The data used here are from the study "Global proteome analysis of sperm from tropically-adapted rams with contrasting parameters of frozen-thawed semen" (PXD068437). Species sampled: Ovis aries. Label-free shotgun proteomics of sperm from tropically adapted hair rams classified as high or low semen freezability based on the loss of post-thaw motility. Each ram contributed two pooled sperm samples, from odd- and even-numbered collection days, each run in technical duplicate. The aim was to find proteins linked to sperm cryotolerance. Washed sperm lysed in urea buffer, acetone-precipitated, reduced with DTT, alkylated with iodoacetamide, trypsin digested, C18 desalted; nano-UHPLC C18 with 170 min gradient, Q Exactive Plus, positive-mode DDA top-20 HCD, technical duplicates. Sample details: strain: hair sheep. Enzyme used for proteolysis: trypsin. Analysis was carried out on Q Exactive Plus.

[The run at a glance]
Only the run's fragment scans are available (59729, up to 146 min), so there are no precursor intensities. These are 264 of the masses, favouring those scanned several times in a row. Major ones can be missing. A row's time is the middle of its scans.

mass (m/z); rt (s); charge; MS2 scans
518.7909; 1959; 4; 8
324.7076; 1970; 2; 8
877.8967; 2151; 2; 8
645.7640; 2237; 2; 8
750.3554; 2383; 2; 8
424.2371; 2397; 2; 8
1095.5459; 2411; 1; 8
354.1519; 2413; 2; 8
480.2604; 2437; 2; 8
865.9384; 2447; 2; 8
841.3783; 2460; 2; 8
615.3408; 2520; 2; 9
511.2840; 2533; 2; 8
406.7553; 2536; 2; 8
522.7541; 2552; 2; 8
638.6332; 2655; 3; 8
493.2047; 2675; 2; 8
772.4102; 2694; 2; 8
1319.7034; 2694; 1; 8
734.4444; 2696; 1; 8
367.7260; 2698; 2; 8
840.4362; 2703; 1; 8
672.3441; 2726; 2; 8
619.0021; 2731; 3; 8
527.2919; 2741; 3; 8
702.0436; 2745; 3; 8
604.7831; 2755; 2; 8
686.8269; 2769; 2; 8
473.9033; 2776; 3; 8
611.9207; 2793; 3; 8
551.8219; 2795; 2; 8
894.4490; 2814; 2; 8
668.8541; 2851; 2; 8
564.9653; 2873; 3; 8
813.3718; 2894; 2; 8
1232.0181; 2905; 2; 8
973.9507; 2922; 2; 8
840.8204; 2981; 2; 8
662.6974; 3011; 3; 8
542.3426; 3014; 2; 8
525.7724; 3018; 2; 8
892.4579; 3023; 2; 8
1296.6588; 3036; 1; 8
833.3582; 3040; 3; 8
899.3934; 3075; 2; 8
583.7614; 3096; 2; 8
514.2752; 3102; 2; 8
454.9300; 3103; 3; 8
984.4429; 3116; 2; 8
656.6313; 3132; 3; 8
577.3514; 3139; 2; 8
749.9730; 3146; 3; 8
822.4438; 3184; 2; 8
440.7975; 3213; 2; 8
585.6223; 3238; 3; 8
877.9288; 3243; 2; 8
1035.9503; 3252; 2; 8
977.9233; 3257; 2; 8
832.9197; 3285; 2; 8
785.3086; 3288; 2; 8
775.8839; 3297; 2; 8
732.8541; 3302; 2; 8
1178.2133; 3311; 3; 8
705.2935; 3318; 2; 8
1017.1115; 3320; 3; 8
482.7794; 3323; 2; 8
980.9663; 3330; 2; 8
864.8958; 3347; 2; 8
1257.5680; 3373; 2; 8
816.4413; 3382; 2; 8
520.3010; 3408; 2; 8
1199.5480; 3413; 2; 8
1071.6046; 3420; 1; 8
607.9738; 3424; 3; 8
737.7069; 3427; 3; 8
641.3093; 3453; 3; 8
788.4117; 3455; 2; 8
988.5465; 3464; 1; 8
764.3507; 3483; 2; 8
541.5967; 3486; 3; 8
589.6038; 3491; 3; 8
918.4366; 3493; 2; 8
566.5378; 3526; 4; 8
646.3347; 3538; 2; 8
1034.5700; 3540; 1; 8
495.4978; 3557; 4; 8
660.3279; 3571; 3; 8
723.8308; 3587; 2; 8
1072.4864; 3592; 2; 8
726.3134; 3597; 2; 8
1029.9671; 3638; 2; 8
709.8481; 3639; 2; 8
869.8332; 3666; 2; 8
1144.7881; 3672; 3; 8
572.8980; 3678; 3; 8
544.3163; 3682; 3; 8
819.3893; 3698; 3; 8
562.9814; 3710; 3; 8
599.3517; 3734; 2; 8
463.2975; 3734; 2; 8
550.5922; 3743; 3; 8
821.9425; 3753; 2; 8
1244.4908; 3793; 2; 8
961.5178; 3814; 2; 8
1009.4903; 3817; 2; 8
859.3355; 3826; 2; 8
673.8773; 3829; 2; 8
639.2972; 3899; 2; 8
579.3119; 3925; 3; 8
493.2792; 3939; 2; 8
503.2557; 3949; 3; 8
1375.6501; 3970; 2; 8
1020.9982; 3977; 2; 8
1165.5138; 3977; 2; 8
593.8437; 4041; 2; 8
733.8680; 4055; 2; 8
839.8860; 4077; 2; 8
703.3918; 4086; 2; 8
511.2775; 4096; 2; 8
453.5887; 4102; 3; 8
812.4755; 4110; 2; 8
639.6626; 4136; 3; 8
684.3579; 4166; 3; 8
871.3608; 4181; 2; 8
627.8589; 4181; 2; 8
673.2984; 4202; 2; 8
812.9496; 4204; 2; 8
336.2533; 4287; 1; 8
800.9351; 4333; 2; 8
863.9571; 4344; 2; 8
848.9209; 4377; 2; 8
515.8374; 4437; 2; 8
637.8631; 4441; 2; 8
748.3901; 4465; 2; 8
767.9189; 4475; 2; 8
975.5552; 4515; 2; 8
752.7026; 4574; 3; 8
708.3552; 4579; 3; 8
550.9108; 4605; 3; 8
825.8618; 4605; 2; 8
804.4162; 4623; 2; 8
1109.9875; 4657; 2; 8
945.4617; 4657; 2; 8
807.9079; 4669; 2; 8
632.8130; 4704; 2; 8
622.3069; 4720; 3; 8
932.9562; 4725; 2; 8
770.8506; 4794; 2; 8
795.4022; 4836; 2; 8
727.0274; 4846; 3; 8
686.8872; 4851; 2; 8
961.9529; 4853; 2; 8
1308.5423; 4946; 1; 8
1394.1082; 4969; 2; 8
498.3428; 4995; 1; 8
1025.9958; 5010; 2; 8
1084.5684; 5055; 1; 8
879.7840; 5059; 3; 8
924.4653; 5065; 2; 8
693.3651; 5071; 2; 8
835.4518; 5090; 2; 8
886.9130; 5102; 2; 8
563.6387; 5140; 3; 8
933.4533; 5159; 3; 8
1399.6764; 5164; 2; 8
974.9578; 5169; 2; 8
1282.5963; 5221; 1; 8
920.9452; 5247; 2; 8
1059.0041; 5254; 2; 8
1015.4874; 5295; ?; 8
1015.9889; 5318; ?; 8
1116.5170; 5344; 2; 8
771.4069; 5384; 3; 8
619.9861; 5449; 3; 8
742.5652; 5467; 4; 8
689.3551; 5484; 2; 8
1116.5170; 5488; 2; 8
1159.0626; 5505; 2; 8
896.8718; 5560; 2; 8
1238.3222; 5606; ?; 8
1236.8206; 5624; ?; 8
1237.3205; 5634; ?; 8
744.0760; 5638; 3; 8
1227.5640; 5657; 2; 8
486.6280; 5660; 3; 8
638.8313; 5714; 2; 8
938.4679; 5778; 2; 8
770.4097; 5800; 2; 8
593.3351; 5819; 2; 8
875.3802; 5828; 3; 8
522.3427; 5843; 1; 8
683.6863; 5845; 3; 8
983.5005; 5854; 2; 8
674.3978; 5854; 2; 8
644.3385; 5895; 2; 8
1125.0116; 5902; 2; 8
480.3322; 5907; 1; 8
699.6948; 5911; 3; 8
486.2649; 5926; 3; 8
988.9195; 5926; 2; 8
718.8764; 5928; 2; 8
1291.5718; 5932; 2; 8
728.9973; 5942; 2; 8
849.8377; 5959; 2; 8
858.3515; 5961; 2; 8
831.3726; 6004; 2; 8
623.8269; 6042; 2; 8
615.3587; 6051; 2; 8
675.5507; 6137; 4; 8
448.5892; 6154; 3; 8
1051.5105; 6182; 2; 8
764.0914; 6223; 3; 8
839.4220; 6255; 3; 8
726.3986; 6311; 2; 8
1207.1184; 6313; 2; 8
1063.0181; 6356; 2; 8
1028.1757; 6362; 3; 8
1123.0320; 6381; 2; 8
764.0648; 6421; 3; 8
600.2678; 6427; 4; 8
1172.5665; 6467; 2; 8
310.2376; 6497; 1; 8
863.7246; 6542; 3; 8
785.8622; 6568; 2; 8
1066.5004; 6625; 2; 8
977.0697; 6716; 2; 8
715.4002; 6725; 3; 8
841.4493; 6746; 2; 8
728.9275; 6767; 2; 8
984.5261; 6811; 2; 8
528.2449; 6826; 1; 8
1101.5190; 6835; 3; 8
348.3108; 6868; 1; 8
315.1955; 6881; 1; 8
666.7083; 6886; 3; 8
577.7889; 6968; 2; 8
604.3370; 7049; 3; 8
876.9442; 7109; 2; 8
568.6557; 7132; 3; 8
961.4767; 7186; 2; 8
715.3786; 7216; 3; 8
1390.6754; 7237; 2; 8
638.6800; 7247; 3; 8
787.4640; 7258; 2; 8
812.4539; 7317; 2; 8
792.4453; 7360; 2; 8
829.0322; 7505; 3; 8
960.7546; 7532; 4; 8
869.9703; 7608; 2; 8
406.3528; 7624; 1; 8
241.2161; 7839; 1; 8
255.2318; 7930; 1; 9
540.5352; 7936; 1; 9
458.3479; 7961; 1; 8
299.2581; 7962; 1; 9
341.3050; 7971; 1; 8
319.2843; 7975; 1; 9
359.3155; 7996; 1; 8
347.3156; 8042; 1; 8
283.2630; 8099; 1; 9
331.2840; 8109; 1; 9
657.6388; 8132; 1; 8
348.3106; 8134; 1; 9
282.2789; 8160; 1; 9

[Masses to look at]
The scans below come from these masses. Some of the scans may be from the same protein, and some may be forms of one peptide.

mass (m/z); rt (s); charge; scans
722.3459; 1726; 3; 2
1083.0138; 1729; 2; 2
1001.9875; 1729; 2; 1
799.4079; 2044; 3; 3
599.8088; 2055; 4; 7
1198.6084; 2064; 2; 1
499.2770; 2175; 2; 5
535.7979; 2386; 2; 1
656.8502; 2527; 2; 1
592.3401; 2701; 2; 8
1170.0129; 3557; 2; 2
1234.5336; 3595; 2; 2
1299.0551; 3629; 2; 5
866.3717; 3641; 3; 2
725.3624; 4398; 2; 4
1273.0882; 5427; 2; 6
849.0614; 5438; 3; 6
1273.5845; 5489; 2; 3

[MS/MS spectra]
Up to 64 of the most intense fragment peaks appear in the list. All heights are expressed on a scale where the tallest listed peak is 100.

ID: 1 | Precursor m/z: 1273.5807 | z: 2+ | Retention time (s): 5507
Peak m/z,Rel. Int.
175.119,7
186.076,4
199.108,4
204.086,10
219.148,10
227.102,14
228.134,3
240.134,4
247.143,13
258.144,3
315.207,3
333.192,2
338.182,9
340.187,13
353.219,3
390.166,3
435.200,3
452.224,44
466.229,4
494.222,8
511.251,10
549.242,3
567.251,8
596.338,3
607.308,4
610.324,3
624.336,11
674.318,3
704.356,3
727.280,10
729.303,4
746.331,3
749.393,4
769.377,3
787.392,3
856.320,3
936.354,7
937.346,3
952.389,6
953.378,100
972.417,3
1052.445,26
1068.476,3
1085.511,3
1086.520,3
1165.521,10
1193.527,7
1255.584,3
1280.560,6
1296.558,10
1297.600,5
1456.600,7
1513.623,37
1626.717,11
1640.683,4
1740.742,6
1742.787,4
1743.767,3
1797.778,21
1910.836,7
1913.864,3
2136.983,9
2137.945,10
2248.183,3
Annotation:
953.378,y7
452.224,y3
1513.623,y12
1052.445,y8
1797.778,y15
227.102,internal-PE
340.187,internal-PEL
247.143,b2
624.336,internal-PELGNI
1626.717,y13
511.251,internal-PELGN
219.148,a2
1165.521,y9
727.280,y5
1296.558,y10
2136.983,y18
338.182,y2
567.251,y4
936.354,y7-NH3
175.119,y1
1456.600,y11
1910.836,y16
1740.742,y14
199.108,internal-PE-CO
749.393,b6
549.242,y4-H2O
228.134,internal-NI
390.166,internal-YPE
435.200,y3-NH3
856.320,y6
Rank 1: VFYPELGNIGC(cam)MIVPEC(cam)N(deam)NYR (98%)

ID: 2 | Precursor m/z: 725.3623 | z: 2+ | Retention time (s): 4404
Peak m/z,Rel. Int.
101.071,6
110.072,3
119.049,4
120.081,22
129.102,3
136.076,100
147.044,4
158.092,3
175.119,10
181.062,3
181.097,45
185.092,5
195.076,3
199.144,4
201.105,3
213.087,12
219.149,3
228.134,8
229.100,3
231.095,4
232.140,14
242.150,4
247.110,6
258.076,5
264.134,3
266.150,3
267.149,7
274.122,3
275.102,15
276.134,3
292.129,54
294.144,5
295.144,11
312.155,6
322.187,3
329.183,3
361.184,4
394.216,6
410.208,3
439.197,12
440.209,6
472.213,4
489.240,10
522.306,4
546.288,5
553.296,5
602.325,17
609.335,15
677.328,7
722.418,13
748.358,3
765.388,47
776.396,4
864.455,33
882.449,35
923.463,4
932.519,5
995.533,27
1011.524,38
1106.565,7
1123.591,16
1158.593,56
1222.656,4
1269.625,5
Annotation:
136.076,imm Y
1158.593,y9
292.129,b2
765.388,y6
1011.524,y8
864.455,y7
120.081,imm F
602.325,y5
275.102,b2-NH3
232.140,y2
439.197,b3
295.144,internal-FF
175.119,y1
489.240,y4
267.149,internal-FF-CO
101.071,imm Q
1269.625,y10-NH3
472.213,y4-NH3
361.184,y3
242.150,internal-LQ
264.134,a2
748.358,y6-NH3
158.092,y1-NH3
410.208,internal-FVY
274.122,b2-H2O
276.134,internal-QF
Rank 1: YQFFVYLQEGR (99%)

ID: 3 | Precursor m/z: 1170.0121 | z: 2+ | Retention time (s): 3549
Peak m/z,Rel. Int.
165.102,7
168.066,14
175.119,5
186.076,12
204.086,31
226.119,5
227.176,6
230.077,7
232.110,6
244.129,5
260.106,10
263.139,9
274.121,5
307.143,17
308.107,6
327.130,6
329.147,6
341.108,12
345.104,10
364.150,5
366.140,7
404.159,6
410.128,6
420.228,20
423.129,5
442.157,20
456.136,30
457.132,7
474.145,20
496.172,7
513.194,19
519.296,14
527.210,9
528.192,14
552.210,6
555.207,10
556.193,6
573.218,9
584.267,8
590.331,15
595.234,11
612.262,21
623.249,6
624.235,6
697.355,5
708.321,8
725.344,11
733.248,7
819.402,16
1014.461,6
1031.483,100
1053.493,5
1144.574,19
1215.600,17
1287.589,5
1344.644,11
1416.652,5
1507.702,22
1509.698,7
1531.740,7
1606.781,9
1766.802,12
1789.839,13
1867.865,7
Annotation:
1031.483,y9
456.136,b4-H2O
1507.702,y13
612.262,internal-PDNDAV
442.157,internal-PDND
474.145,b4
420.228,y3
1144.574,y10
513.194,internal-PDNDA
1215.600,y11
307.143,y2
819.402,y7
590.331,y5
519.296,y4
341.108,b3-H2O
1766.802,y15
1344.644,y12
260.106,internal-VC(cam)
555.207,b5-H2O
345.104,internal-DND
573.218,b5
1606.781,y14
263.139,internal-VY
230.077,internal-DN
733.248,b6
552.210,internal-C(cam)VYE
1014.461,y9-NH3
327.130,internal-PDN
329.147,internal-NDV
232.110,internal-VC(cam)-CO
556.193,b5-NH3
364.150,internal-YEA
274.121,internal-LC(cam)
Rank 1: EDNDVC(cam)VYEALPDNDAVLC(cam)K (99%)

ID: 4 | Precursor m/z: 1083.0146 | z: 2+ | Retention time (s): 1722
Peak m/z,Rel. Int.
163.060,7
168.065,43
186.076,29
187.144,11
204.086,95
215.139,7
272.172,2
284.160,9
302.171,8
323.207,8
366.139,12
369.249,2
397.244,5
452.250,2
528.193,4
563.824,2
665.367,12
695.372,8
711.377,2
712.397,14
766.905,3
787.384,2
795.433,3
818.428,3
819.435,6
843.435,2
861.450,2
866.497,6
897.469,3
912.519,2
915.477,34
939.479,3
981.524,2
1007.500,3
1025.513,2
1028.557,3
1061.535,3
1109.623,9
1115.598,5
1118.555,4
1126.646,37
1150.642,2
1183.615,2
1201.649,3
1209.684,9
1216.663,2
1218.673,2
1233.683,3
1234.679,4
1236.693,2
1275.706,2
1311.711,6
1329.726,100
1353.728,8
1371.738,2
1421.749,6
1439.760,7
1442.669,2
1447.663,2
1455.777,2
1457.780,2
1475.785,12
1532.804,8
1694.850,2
Annotation:
1329.726,Y1
204.086,HexNAc oxonium
168.065,HexNAc-2H2O oxonium
1126.646,Y0
186.076,HexNAc-H2O oxonium
712.397,y6
1475.785,Y1+Fuc
665.367,Y1++
366.139,HexHexNAc oxonium
187.144,a2
284.160,b3-H2O
695.372,y6-NH3
1532.804,Y2
302.171,b3
323.207,internal-PPK
215.139,b2
866.497,b8
397.244,b4-H2O
528.193,Hex2HexNAc oxonium
766.905,Y2++
912.519,y8
563.824,Y0++
1694.850,Y3
452.250,internal-PPKE
Rank 1: TISLPPKEN(HexNAc2Hex3Fuc1)K (90%)

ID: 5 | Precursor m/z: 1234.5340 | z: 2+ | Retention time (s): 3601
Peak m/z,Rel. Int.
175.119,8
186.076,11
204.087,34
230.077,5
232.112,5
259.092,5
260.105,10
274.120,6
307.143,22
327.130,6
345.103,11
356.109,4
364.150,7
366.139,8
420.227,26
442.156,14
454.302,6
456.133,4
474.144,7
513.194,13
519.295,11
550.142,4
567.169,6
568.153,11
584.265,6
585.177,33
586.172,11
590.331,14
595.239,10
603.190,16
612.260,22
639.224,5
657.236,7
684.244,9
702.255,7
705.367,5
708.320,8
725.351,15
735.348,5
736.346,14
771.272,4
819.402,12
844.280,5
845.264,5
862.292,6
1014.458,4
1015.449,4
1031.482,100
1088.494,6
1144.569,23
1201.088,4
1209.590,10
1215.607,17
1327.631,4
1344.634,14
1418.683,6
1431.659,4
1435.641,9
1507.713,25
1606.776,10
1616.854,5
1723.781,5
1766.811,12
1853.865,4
Relative to scan 3, this peptide measures about 129.04 Da heavier. Recurring here: that scan's y7, y9, y10, y11, y12, y13, y14 and y15. Shifted by that mass: that scan's b4 to 603.190 (b5 here), b5 to 702.255 (b6 here), b6 to 862.292 (b7 here).
Annotation:
1031.482,y9
585.177,b5-H2O
420.227,y3
1507.713,y13
1144.569,y10
612.260,internal-PDNDAV
307.143,y2
1215.607,y11
603.190,b5
1344.634,y12
442.156,internal-PDND
590.331,y5
513.194,internal-PDNDA
1766.811,y15
819.402,y7
519.295,y4
345.103,internal-DND
1606.776,y14
260.105,internal-VC(cam)
684.244,b6-H2O
364.150,internal-YEA
702.255,b6
474.144,internal-EDND
327.130,internal-PDN
862.292,b7
274.120,internal-LC(cam)
230.077,internal-DN
705.367,y6
259.092,b2
232.112,internal-VC(cam)-CO
845.264,b7-NH3
844.280,b7-H2O
1327.631,y12-NH3
1014.458,y9-NH3
356.109,b3-H2O
Rank 1: EEDNDVC(cam)VYEALPDNDAVLC(cam)K (99%)

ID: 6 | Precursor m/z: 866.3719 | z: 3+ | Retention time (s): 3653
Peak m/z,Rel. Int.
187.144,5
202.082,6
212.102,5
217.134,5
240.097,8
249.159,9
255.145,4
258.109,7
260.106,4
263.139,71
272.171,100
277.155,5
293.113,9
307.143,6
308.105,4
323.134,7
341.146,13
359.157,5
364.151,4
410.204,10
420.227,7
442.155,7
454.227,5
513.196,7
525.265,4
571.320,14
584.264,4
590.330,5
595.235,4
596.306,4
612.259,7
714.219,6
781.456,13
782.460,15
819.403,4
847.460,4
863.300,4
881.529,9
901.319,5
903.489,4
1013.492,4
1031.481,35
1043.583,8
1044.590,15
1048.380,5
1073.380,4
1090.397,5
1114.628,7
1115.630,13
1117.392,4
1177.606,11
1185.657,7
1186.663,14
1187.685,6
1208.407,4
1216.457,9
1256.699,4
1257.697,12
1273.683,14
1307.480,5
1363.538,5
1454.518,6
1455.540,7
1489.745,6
Against scan 5, this peptide measures about 129.04 Da heavier. Shared peaks include scan 5's y2, y3, y5, y7 and y9.
Annotation:
1031.481,y9
410.204,y7++
420.227,y3
714.219,b6-H2O
307.143,y2
1090.397,b9
590.330,y5
1073.380,b9-NH3
819.403,y7
Rank 1: EEEDNDVC(cam)VYEALPDNDAVLC(cam)K (90%)

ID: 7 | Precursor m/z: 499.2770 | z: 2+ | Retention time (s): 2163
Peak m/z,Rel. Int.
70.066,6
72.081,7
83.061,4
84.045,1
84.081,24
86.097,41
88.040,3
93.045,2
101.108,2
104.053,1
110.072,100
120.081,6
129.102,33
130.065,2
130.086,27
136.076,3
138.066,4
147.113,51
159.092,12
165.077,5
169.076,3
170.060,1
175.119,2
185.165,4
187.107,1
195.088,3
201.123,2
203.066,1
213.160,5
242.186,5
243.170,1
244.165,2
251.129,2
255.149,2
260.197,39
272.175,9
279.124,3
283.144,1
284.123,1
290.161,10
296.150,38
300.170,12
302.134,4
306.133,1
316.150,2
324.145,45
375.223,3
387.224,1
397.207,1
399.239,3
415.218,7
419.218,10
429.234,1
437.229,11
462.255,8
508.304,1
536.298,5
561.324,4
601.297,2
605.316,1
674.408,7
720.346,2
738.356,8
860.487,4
Annotation:
110.072,imm H
147.113,y1
324.145,b2
86.097,imm L/I
260.197,y2
296.150,a2
129.102,y1-H2O
130.086,y1-NH3
84.081,imm K-NH3
300.170,internal-WL
159.092,imm W
437.229,b3
419.218,b3-H2O
272.175,internal-WL-CO
738.356,b6
462.255,y4
72.081,imm V
415.218,internal-LVSD
674.408,y6
213.160,internal-LV
536.298,b4
242.186,y2-H2O
561.324,y5
302.134,internal-VSD
185.165,internal-LV-CO
860.487,y7
88.040,imm D
375.223,y3
399.239,internal-WLV
720.346,b6-H2O
316.150,internal-SDI
101.108,imm K
203.066,internal-SD
284.123,internal-VSD-H2O
605.316,b5-H2O
508.304,a4
243.170,y2-NH3
306.133,b2-H2O
187.107,internal-VS
Rank 1: HWLVSDIK (99%)

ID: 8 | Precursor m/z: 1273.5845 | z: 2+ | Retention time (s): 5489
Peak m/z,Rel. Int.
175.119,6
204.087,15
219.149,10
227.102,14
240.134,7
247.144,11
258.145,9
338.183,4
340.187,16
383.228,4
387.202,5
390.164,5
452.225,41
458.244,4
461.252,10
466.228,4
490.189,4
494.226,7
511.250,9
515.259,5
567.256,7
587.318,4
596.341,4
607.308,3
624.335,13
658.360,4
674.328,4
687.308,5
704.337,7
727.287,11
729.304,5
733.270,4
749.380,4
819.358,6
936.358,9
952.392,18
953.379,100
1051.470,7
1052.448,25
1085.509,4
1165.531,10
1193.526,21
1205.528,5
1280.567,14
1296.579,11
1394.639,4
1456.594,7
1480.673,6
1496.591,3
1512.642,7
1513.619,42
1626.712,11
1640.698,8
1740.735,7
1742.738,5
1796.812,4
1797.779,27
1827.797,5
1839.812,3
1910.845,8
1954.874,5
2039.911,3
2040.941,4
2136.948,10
The same precursor as scan 1 and at about the same time. Shared peaks include scan 1's y10, y11, y12, y13, y14, y15, y16 and y18.
Annotation:
953.379,y7
1513.619,y12
452.225,y3
1797.779,y15
1052.448,y8
340.187,internal-PEL
227.102,internal-PE
624.335,internal-PELGNI
247.144,b2
1296.579,y10
1626.712,y13
727.287,y5
1165.531,y9
219.149,a2
2136.948,y18
511.250,internal-PELGN
936.358,y7-NH3
1910.845,y16
567.256,y4
1740.735,y14
1456.594,y11
175.119,y1
390.164,internal-YPE
338.183,y2
749.380,b6
2039.911,y17
1496.591,y12-NH3
Rank 1: VFYPELGNIGC(cam)MIVPEC(cam)N(deam)NYR (98%)

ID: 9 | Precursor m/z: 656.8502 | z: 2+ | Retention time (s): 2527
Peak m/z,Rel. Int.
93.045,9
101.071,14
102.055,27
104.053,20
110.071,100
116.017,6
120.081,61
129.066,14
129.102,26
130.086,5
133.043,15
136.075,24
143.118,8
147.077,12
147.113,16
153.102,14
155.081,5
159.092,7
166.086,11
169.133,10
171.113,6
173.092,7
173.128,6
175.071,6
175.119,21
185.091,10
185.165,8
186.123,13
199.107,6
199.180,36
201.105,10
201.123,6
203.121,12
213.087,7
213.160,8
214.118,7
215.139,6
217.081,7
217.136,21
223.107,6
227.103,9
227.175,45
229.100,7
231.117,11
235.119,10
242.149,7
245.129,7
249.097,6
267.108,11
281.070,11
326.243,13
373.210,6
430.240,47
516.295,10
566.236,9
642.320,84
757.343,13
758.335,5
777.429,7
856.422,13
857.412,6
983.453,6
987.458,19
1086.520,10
Annotation:
642.320,y6
430.240,y4
227.175,b2
199.180,a2
175.119,y1
104.053,imm M
987.458,y9
757.343,y7
326.243,b3
856.422,y8
1086.520,y10
Rank 1: ILVMVDPDAPSR (99%)

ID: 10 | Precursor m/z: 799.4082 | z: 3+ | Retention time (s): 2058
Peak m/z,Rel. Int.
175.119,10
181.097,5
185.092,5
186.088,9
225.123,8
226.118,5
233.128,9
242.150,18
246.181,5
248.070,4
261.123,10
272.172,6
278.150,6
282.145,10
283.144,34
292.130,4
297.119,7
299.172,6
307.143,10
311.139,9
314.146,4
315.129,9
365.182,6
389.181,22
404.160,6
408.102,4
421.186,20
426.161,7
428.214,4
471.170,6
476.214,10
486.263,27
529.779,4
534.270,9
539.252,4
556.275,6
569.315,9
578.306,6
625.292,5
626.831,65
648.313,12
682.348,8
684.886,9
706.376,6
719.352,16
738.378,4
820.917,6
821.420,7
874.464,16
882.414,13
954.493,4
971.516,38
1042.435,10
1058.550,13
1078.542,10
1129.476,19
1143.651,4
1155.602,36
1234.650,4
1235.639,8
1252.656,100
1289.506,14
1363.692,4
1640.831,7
Annotation:
1252.656,y12
626.831,y12++
971.516,y9
1155.602,y11
486.263,y9++
389.181,internal-PYQ
242.150,b2
874.464,y8
1058.550,y10
476.214,internal-SPYQ
175.119,y1
282.145,b3-NH3
261.123,internal-PY
233.128,internal-PY-CO
186.088,internal-QG
569.315,y5
315.129,internal-GQE
682.348,y13-NH3++
1235.639,y12-NH3
225.123,b2-NH3
821.420,y15++ iso1
297.119,internal-GQE-H2O
1640.831,y15
706.376,y6
578.306,y11++
299.172,b3
556.275,b5
820.917,y15++
226.118,internal-QP
185.092,internal-SP
529.779,y10++
1363.692,y13-NH3
738.378,b7-H2O
428.214,internal-GQEL
954.493,y9-NH3
1234.650,y12-H2O
314.146,internal-QGQ
292.130,internal-YQ
Rank 1: IQGQELSPYQPPSPPAHSGLHR (99%)

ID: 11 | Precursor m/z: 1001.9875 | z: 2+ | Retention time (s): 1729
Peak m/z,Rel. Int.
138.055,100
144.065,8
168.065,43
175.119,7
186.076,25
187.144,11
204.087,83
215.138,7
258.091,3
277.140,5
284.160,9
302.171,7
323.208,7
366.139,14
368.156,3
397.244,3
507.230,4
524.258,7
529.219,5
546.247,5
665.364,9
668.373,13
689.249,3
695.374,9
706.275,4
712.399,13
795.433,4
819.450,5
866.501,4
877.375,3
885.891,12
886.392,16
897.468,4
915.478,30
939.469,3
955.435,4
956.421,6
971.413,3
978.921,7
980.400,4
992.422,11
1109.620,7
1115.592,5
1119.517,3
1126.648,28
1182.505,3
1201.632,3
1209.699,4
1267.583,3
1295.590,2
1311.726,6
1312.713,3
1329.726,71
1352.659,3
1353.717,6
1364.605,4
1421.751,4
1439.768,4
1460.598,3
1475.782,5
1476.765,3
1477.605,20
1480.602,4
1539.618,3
Annotation:
138.055,HexNAc fragment oxonium
204.087,HexNAc oxonium
1329.726,Y1
168.065,HexNAc-2H2O oxonium
1126.648,Y0
186.076,HexNAc-H2O oxonium
366.139,HexHexNAc oxonium
712.399,y6
187.144,a2
284.160,b3-H2O
665.364,Y1++
695.374,y6-NH3
144.065,HexNAc fragment oxonium
215.138,b2
323.208,internal-PPK
302.171,b3
1475.782,Y1+Fuc
866.501,b8
397.244,b4-H2O
Rank 1: TISLPPKEN(HexNAc2Hex2Fuc1)K (90%)

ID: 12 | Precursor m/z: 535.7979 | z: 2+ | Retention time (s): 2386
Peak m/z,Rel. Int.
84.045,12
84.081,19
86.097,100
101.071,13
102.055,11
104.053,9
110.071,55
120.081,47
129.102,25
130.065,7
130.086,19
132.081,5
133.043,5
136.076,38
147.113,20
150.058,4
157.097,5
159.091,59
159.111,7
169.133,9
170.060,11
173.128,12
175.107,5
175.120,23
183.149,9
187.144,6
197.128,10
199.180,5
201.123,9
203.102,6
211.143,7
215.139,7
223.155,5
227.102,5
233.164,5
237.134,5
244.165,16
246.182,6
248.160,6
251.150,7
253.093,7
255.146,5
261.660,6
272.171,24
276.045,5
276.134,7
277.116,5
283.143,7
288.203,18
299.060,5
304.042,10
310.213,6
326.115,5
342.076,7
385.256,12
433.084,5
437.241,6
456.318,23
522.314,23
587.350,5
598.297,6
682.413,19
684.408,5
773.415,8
Annotation:
86.097,imm L/I
159.091,imm W
129.102,y1-H2O
456.318,y4
147.113,y1
130.086,y1-NH3
682.413,y6
84.081,imm K-NH3
84.045,imm E-H2O
102.055,imm E
437.241,internal-PEPI
246.182,y2
310.213,internal-PIV
203.102,b2
175.107,a2
Rank 1: TTWPEPIVK (80%)

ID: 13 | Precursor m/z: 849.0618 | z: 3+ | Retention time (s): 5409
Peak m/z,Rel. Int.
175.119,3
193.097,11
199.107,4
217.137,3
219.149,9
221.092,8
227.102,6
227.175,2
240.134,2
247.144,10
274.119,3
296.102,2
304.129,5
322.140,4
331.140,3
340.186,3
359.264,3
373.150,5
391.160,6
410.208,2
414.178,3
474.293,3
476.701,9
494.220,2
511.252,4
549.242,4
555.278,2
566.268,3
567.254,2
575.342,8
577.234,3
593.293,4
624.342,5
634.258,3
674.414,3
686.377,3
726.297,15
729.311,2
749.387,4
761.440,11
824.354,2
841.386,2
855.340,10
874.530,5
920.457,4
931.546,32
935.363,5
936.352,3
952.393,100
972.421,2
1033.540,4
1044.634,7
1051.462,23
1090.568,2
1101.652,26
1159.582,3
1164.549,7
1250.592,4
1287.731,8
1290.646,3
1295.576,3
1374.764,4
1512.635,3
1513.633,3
Compared with scan 1, this peptide measures about 0.98 Da lighter. The peaks in common include scan 1's b2, b6 and y1. Moved by the same mass: scan 1's y4 to 566.268, y5 to 726.297, y6 to 855.340, y7 to 952.393, y8 to 1051.462.
Annotation:
952.393,y7
1051.462,y8
726.297,y5
247.144,b2
855.340,y6
476.701,y7++
219.149,a2
1164.549,y9
227.102,internal-PE
935.363,y7-NH3
749.387,b6
199.107,internal-PE-CO
1033.540,b9
920.457,b8
511.252,internal-PELGN
1250.592,b11
549.242,y4-NH3
175.119,y1
566.268,y4
340.186,internal-PEL
1295.576,y10
1513.633,y12 iso1
1512.635,y12
1090.568,b10
410.208,b3
Rank 1: VFYPELGNIGC(cam)MIVPEC(cam)NNYR (99%)
Probable co-eluting peptide: GYTSWGIGLSVTDLVK/2 at m/z 848.45, with b2 221.092, b3 322.140, y3 359.264, y4 474.293, y5 575.342, y7 761.440, y8 874.530, y9 931.546, y10 1044.634, y11 1101.652, y12 1287.731, y13 1374.764

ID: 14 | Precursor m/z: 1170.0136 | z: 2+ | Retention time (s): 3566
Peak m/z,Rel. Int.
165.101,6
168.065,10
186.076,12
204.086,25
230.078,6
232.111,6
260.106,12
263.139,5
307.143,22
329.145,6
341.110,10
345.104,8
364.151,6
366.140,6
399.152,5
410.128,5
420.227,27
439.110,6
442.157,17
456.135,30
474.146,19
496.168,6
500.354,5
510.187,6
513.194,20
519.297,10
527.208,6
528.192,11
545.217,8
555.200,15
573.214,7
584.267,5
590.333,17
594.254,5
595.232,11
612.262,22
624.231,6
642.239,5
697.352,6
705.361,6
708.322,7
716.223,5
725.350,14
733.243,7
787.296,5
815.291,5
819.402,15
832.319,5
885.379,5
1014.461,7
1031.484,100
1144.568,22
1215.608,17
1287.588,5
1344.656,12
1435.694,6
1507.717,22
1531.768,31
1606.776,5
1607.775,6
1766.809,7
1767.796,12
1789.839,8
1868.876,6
The same precursor as scan 3 and at about the same time. The peaks in common include that scan's y7, y9, y10, y11, y12, y13, y14 and y15.
Annotation:
1031.484,y9
456.135,b4-H2O
420.227,y3
307.143,y2
1507.717,y13
612.262,internal-PDNDAV
1144.568,y10
513.194,internal-PDNDA
474.146,b4
1215.608,y11
442.157,internal-PDND
590.333,y5
555.200,b5-H2O
819.402,y7
1344.656,y12
260.106,internal-VC(cam)
341.110,b3-H2O
519.297,y4
545.217,a5
345.104,internal-DND
1766.809,y15
573.214,b5
733.243,b6
1014.461,y9-NH3
232.111,internal-VC(cam)-CO
1607.775,y14 iso1
364.151,internal-YEA
230.078,internal-DN
705.361,y6
329.145,internal-NDV
716.223,b6-NH3
832.319,b7
815.291,b7-NH3
1606.776,y14
263.139,internal-VY
Rank 1: EDNDVC(cam)VYEALPDNDAVLC(cam)K (99%)

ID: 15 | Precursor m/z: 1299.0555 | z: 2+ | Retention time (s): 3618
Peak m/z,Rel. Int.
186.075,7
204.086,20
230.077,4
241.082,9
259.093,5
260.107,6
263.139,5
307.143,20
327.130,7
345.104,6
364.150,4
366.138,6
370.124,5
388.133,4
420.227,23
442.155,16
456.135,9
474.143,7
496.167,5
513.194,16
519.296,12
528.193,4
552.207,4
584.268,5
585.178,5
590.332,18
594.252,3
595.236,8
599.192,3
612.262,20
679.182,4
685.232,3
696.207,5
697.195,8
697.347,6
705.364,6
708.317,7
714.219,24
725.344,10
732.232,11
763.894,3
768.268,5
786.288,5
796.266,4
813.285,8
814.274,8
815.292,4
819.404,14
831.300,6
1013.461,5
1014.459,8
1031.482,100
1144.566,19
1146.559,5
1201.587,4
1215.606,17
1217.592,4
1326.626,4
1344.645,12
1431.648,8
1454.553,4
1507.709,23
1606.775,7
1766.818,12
Same neutral mass as scan 6, in a different charge state. Recurring here: scan 6's y2, y3, y5, y7 and y9.
Annotation:
1031.482,y9
714.219,b6-H2O
420.227,y3
1507.709,y13
307.143,y2
612.262,internal-PDNDAV
1144.566,y10
590.332,y5
1215.606,y11
442.155,internal-PDND
513.194,internal-PDNDA
819.404,y7
1766.818,y15
1344.645,y12
519.296,y4
732.232,b6
241.082,b2-H2O
1014.459,y9-NH3
814.274,b7-NH3
813.285,b7-H2O
474.143,internal-EDND
327.130,internal-PDN
1606.775,y14
831.300,b7
705.364,y6
260.107,internal-VC(cam)
345.104,internal-DND
259.093,b2
370.124,b3-H2O
263.139,internal-VY
1013.461,y9-H2O
230.077,internal-DN
364.150,internal-YEA
388.133,b3
1326.626,y12-H2O
599.192,b5-H2O
Rank 1: EEEDNDVC(cam)VYEALPDNDAVLC(cam)K (99%)

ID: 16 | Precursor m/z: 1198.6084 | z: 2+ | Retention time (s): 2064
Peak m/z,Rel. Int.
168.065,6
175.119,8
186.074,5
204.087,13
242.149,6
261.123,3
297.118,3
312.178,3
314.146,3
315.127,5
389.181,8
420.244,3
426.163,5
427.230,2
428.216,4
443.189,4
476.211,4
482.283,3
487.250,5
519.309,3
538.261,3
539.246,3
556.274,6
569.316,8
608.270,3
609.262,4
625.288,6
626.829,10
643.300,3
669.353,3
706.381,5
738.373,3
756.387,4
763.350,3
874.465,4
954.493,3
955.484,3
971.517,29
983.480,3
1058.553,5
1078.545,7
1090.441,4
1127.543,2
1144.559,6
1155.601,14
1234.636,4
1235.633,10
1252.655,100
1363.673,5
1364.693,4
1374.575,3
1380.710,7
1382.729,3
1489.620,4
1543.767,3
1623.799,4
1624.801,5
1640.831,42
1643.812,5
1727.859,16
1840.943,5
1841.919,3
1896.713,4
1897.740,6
Same neutral mass as scan 10, in a different charge state and at about the same time. Recurring here: that scan's y6, y8, y9, y10, y11, y12, y12++ and y15.
Annotation:
1252.655,y12
1640.831,y15
971.517,y9
1727.859,y16
1155.601,y11
1235.633,y12-NH3
626.829,y12++
569.316,y5
389.181,internal-PYQ
175.119,y1
1380.710,y13
242.149,b2
556.274,b5
1144.559,b10
706.381,y6
1058.553,y10
315.127,internal-GQE
1363.673,y13-NH3
1840.943,y17
1624.801,y15-NH3 iso1
874.465,y8
756.387,b7
1234.636,y12-H2O
476.211,internal-SPYQ
1623.799,y15-NH3
428.216,internal-GQEL
443.189,internal-QGQE
539.246,b5-NH3
1543.767,y14
954.493,y9-NH3
297.118,internal-GQE-H2O
314.146,internal-QGQ
482.283,y4
669.353,b6
738.373,b7-H2O
538.261,b5-H2O
261.123,internal-PY
312.178,y2
1127.543,b10-NH3
427.230,b4
Rank 1: IQGQELSPYQPPSPPAHSGLHR (99%)

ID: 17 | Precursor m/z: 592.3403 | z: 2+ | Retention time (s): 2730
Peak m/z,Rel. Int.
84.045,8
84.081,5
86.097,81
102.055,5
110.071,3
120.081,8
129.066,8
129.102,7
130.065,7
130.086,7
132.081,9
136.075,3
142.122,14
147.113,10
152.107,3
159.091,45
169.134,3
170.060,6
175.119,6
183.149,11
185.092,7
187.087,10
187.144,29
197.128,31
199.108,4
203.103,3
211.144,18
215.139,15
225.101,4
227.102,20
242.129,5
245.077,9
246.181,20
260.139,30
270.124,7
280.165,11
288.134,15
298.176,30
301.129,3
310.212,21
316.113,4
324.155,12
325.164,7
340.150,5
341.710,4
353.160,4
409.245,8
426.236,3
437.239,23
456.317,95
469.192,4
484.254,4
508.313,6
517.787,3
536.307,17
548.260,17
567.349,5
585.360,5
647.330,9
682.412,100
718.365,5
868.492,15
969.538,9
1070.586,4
Annotation:
682.412,y6
456.317,y4
86.097,imm L/I
159.091,imm W
197.128,b2-H2O
298.176,b3-H2O
260.139,internal-TW-CO
187.144,a2
437.239,internal-PEPI
310.212,internal-PIV
227.102,internal-PE
246.181,y2
211.144,internal-PI
536.307,internal-PEPIV
288.134,internal-TW
868.492,y7
215.139,b2
324.155,internal-PEP
183.149,internal-PI-CO
147.113,y1
969.538,y8
84.045,imm E-H2O
130.086,y1-NH3
129.102,y1-H2O
185.092,internal-TT-H2O
270.124,internal-TW-H2O
585.360,y5
102.055,imm E
567.349,y5-H2O
84.081,imm K-NH3
1070.586,y9
341.710,y6++
199.108,internal-PE-CO
484.254,b4-H2O
203.103,internal-TT
426.236,y7-NH3++
Rank 1: ITTWPEPIVK (99%)

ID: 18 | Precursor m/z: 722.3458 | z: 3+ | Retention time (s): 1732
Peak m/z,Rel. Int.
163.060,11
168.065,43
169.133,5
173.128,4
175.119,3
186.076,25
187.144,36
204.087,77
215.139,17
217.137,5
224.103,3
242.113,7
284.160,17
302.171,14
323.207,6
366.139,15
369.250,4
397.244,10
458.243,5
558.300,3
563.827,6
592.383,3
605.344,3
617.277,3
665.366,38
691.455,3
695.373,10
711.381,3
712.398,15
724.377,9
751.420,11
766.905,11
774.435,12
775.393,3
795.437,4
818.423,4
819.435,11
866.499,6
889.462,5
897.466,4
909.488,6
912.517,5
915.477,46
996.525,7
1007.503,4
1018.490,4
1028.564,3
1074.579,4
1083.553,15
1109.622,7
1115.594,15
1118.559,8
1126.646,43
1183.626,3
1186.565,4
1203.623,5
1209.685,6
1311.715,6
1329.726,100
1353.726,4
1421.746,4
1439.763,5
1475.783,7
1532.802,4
Annotation:
1329.726,Y1
204.087,HexNAc oxonium
168.065,HexNAc-2H2O oxonium
1126.646,Y0
665.366,Y1++
187.144,a2
186.076,HexNAc-H2O oxonium
215.139,b2
284.160,b3-H2O
366.139,HexHexNAc oxonium
712.398,y6
302.171,b3
766.905,Y2++
695.373,y6-NH3
397.244,b4-H2O
1475.783,Y1+Fuc
323.207,internal-PPK
866.499,b8
563.827,Y0++
912.517,y8
1532.802,Y2
Rank 1: TISLPPKEN(HexNAc2Hex3Fuc1)K (90%)

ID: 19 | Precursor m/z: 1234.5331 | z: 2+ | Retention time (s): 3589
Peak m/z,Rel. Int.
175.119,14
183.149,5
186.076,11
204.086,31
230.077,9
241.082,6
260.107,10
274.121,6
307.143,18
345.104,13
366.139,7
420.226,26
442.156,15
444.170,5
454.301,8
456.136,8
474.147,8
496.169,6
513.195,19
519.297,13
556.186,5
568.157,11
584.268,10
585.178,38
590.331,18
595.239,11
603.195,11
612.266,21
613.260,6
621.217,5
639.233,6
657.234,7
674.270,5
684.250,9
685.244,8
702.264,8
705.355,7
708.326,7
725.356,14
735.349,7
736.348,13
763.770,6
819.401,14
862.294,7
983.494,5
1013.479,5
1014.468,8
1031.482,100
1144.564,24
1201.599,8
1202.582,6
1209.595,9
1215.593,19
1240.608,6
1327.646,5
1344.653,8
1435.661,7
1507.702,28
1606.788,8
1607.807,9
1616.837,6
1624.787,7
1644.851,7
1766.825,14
Same precursor as scan 5 and at about the same time. Recurring here: that scan's y7, y9, y10, y11, y12, y13, y14 and y15.
Annotation:
1031.482,y9
585.178,b5-H2O
1507.702,y13
420.226,y3
1144.564,y10
612.266,internal-PDNDAV
513.195,internal-PDNDA
1215.593,y11
307.143,y2
590.331,y5
442.156,internal-PDND
819.401,y7
1766.825,y15
519.297,y4
345.104,internal-DND
603.195,b5
260.107,internal-VC(cam)
230.077,internal-DN
684.250,b6-H2O
1344.653,y12
1014.468,y9-NH3
474.147,internal-EDND
1606.788,y14
702.264,b6
685.244,b6-NH3
705.355,y6
862.294,b7
241.082,b2-H2O
274.121,internal-LC(cam)
1327.646,y12-NH3
1013.479,y9-H2O
444.170,internal-DNDV
Rank 1: EEDNDVC(cam)VYEALPDNDAVLC(cam)K (99%)

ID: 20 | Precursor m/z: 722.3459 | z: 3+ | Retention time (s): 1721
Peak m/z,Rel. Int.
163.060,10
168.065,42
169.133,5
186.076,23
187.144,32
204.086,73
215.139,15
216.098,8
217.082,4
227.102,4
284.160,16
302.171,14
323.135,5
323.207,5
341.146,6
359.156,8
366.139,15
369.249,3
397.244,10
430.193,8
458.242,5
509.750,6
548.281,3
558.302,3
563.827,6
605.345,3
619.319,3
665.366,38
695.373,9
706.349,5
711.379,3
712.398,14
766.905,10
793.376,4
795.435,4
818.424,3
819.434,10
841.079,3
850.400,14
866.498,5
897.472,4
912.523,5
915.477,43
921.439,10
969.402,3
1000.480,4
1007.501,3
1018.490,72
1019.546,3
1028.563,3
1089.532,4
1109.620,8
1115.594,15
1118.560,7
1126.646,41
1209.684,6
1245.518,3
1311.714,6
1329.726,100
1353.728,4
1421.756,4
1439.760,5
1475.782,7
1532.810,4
Annotation:
1329.726,Y1
204.086,HexNAc oxonium
168.065,HexNAc-2H2O oxonium
1126.646,Y0
665.366,Y1++
187.144,a2
186.076,HexNAc-H2O oxonium
284.160,b3-H2O
215.139,b2
366.139,HexHexNAc oxonium
302.171,b3
712.398,y6
766.905,Y2++
397.244,b4-H2O
695.373,y6-NH3
1475.782,Y1+Fuc
563.827,Y0++
912.523,y8
323.207,internal-PPK
866.498,b8
1532.810,Y2
Rank 1: TISLPPKEN(HexNAc2Hex3Fuc1)K (90%)

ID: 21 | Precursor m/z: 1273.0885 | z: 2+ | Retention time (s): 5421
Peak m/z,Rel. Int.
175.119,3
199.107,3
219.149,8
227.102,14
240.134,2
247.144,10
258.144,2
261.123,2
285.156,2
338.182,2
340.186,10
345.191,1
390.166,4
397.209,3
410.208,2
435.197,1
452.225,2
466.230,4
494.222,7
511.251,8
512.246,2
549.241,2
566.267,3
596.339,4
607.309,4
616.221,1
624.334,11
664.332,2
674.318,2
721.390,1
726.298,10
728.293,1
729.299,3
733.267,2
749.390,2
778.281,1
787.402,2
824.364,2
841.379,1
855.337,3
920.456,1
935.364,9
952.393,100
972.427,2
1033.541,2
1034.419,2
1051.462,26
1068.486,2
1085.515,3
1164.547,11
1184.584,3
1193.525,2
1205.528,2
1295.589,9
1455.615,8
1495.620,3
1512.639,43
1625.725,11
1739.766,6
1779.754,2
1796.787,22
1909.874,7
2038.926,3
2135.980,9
The same neutral mass as scan 13, at another charge and at about the same time. Recurring here: that scan's y4, y5, y6, y7, y8, y9, y10 and y12.
Annotation:
952.393,y7
1512.639,y12
1051.462,y8
1796.787,y15
227.102,internal-PE
1625.725,y13
624.334,internal-PELGNI
1164.547,y9
726.298,y5
340.186,internal-PEL
247.144,b2
2135.980,y18
935.364,y7-NH3
1295.589,y10
511.251,internal-PELGN
1455.615,y11
219.149,a2
1909.874,y16
1739.766,y14
390.166,internal-YPE
175.119,y1
199.107,internal-PE-CO
566.267,y4
855.337,y6
2038.926,y17
397.209,internal-PELG
1495.620,y12-NH3
1068.486,y18++
285.156,internal-LGN
452.225,y3
338.182,y2
410.208,b3
261.123,internal-YP
1033.541,b9
1779.754,y15-NH3
549.241,y4-NH3
749.390,b6
778.281,internal-PEC(cam)NNY
435.197,y3-NH3
920.456,b8
721.390,a6
Rank 1: VFYPELGNIGC(cam)MIVPEC(cam)NNYR (99%)

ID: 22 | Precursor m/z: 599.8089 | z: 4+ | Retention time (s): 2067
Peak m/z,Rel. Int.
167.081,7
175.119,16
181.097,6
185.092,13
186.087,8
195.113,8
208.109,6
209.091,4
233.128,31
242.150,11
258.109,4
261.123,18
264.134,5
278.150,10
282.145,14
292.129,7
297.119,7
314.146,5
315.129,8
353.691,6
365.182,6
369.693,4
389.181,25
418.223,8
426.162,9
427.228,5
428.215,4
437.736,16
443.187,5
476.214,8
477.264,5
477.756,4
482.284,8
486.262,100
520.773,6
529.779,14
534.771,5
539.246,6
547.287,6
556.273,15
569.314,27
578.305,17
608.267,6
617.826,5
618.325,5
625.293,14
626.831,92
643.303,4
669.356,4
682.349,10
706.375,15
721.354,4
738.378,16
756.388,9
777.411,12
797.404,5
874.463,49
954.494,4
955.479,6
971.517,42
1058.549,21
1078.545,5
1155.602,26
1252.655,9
Same neutral mass as scan 10, at another charge and at about the same time. Recurring here: that scan's y9, y9++, y10, y10++, y11, y11++, y12 and y12++.
Annotation:
486.262,y9++
626.831,y12++
874.463,y8
971.517,y9
233.128,internal-PY-CO
569.314,y5
1155.602,y11
389.181,internal-PYQ
1058.549,y10
261.123,internal-PY
578.305,y11++
175.119,y1
437.736,y8++
738.378,b7-H2O
706.375,y6
556.273,b5
282.145,b3-NH3
529.779,y10++
185.092,internal-SP
777.411,y7
242.150,b2
682.349,y13-NH3++
1252.655,y12
756.388,b7
186.087,internal-QG
195.113,internal-PP
476.214,internal-SPYQ
315.129,internal-GQE
482.284,y4
418.223,y12+++
297.119,internal-GQE-H2O
292.129,internal-YQ
167.081,internal-SP-H2O
520.773,y10-H2O++
547.287,internal-PPSPPA
353.691,y6++
539.246,b5-NH3
618.325,y12-H2O++ iso1
314.146,internal-QGQ
443.187,internal-QGQE
427.228,b4
264.134,internal-YQ-CO
617.826,y12-H2O++
428.215,internal-GQEL
258.109,internal-QE
954.494,y9-NH3
669.356,b6
Rank 1: IQGQELSPYQPPSPPAHSGLHR (99%)

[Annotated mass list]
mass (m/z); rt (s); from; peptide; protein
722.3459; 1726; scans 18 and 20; TISLPPKEN(HexNAc2Hex3Fuc1)K; PEBP4
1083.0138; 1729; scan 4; TISLPPKEN(HexNAc2Hex3Fuc1)K; PEBP4
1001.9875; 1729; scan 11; TISLPPKEN(HexNAc2Hex2Fuc1)K; PEBP4
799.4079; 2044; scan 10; IQGQELSPYQPPSPPAHSGLHR; PEBP4
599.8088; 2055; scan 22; IQGQELSPYQPPSPPAHSGLHR; PEBP4
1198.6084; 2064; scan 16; IQGQELSPYQPPSPPAHSGLHR; PEBP4
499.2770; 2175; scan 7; HWLVSDIK; PEBP4
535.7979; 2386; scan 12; TTWPEPIVK (uncertain); PEBP4, if the peptide is right
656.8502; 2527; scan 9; ILVMVDPDAPSR; PEBP4
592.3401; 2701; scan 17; ITTWPEPIVK; PEBP4
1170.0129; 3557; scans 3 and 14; EDNDVC(cam)VYEALPDNDAVLC(cam)K; PEBP4
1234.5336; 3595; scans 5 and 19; EEDNDVC(cam)VYEALPDNDAVLC(cam)K; PEBP4
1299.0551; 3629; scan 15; EEEDNDVC(cam)VYEALPDNDAVLC(cam)K; PEBP4
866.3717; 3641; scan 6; EEEDNDVC(cam)VYEALPDNDAVLC(cam)K; PEBP4
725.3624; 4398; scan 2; YQFFVYLQEGR; PEBP4
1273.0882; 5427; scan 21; VFYPELGNIGC(cam)MIVPEC(cam)NNYR; PEBP4
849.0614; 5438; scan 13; VFYPELGNIGC(cam)MIVPEC(cam)NNYR; PEBP4
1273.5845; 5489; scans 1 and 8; VFYPELGNIGC(cam)MIVPEC(cam)N(deam)NYR; PEBP4

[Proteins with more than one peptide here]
- Scans 1, 2, 3, 4, 5, 6, 7, 8, 9, 10, 11, 13, 14, 15, 16, 17, 18, 19, 20, 21 and 22: 10 peptides of Phosphatidylethanolamine binding protein 4 (PEBP4, A0AC11EVX7). These scans cover residues 45-66, 70-90, 93-102, 113-124, 134-141 and 150-192 of its 245 residues. Scan 12 may belong here too.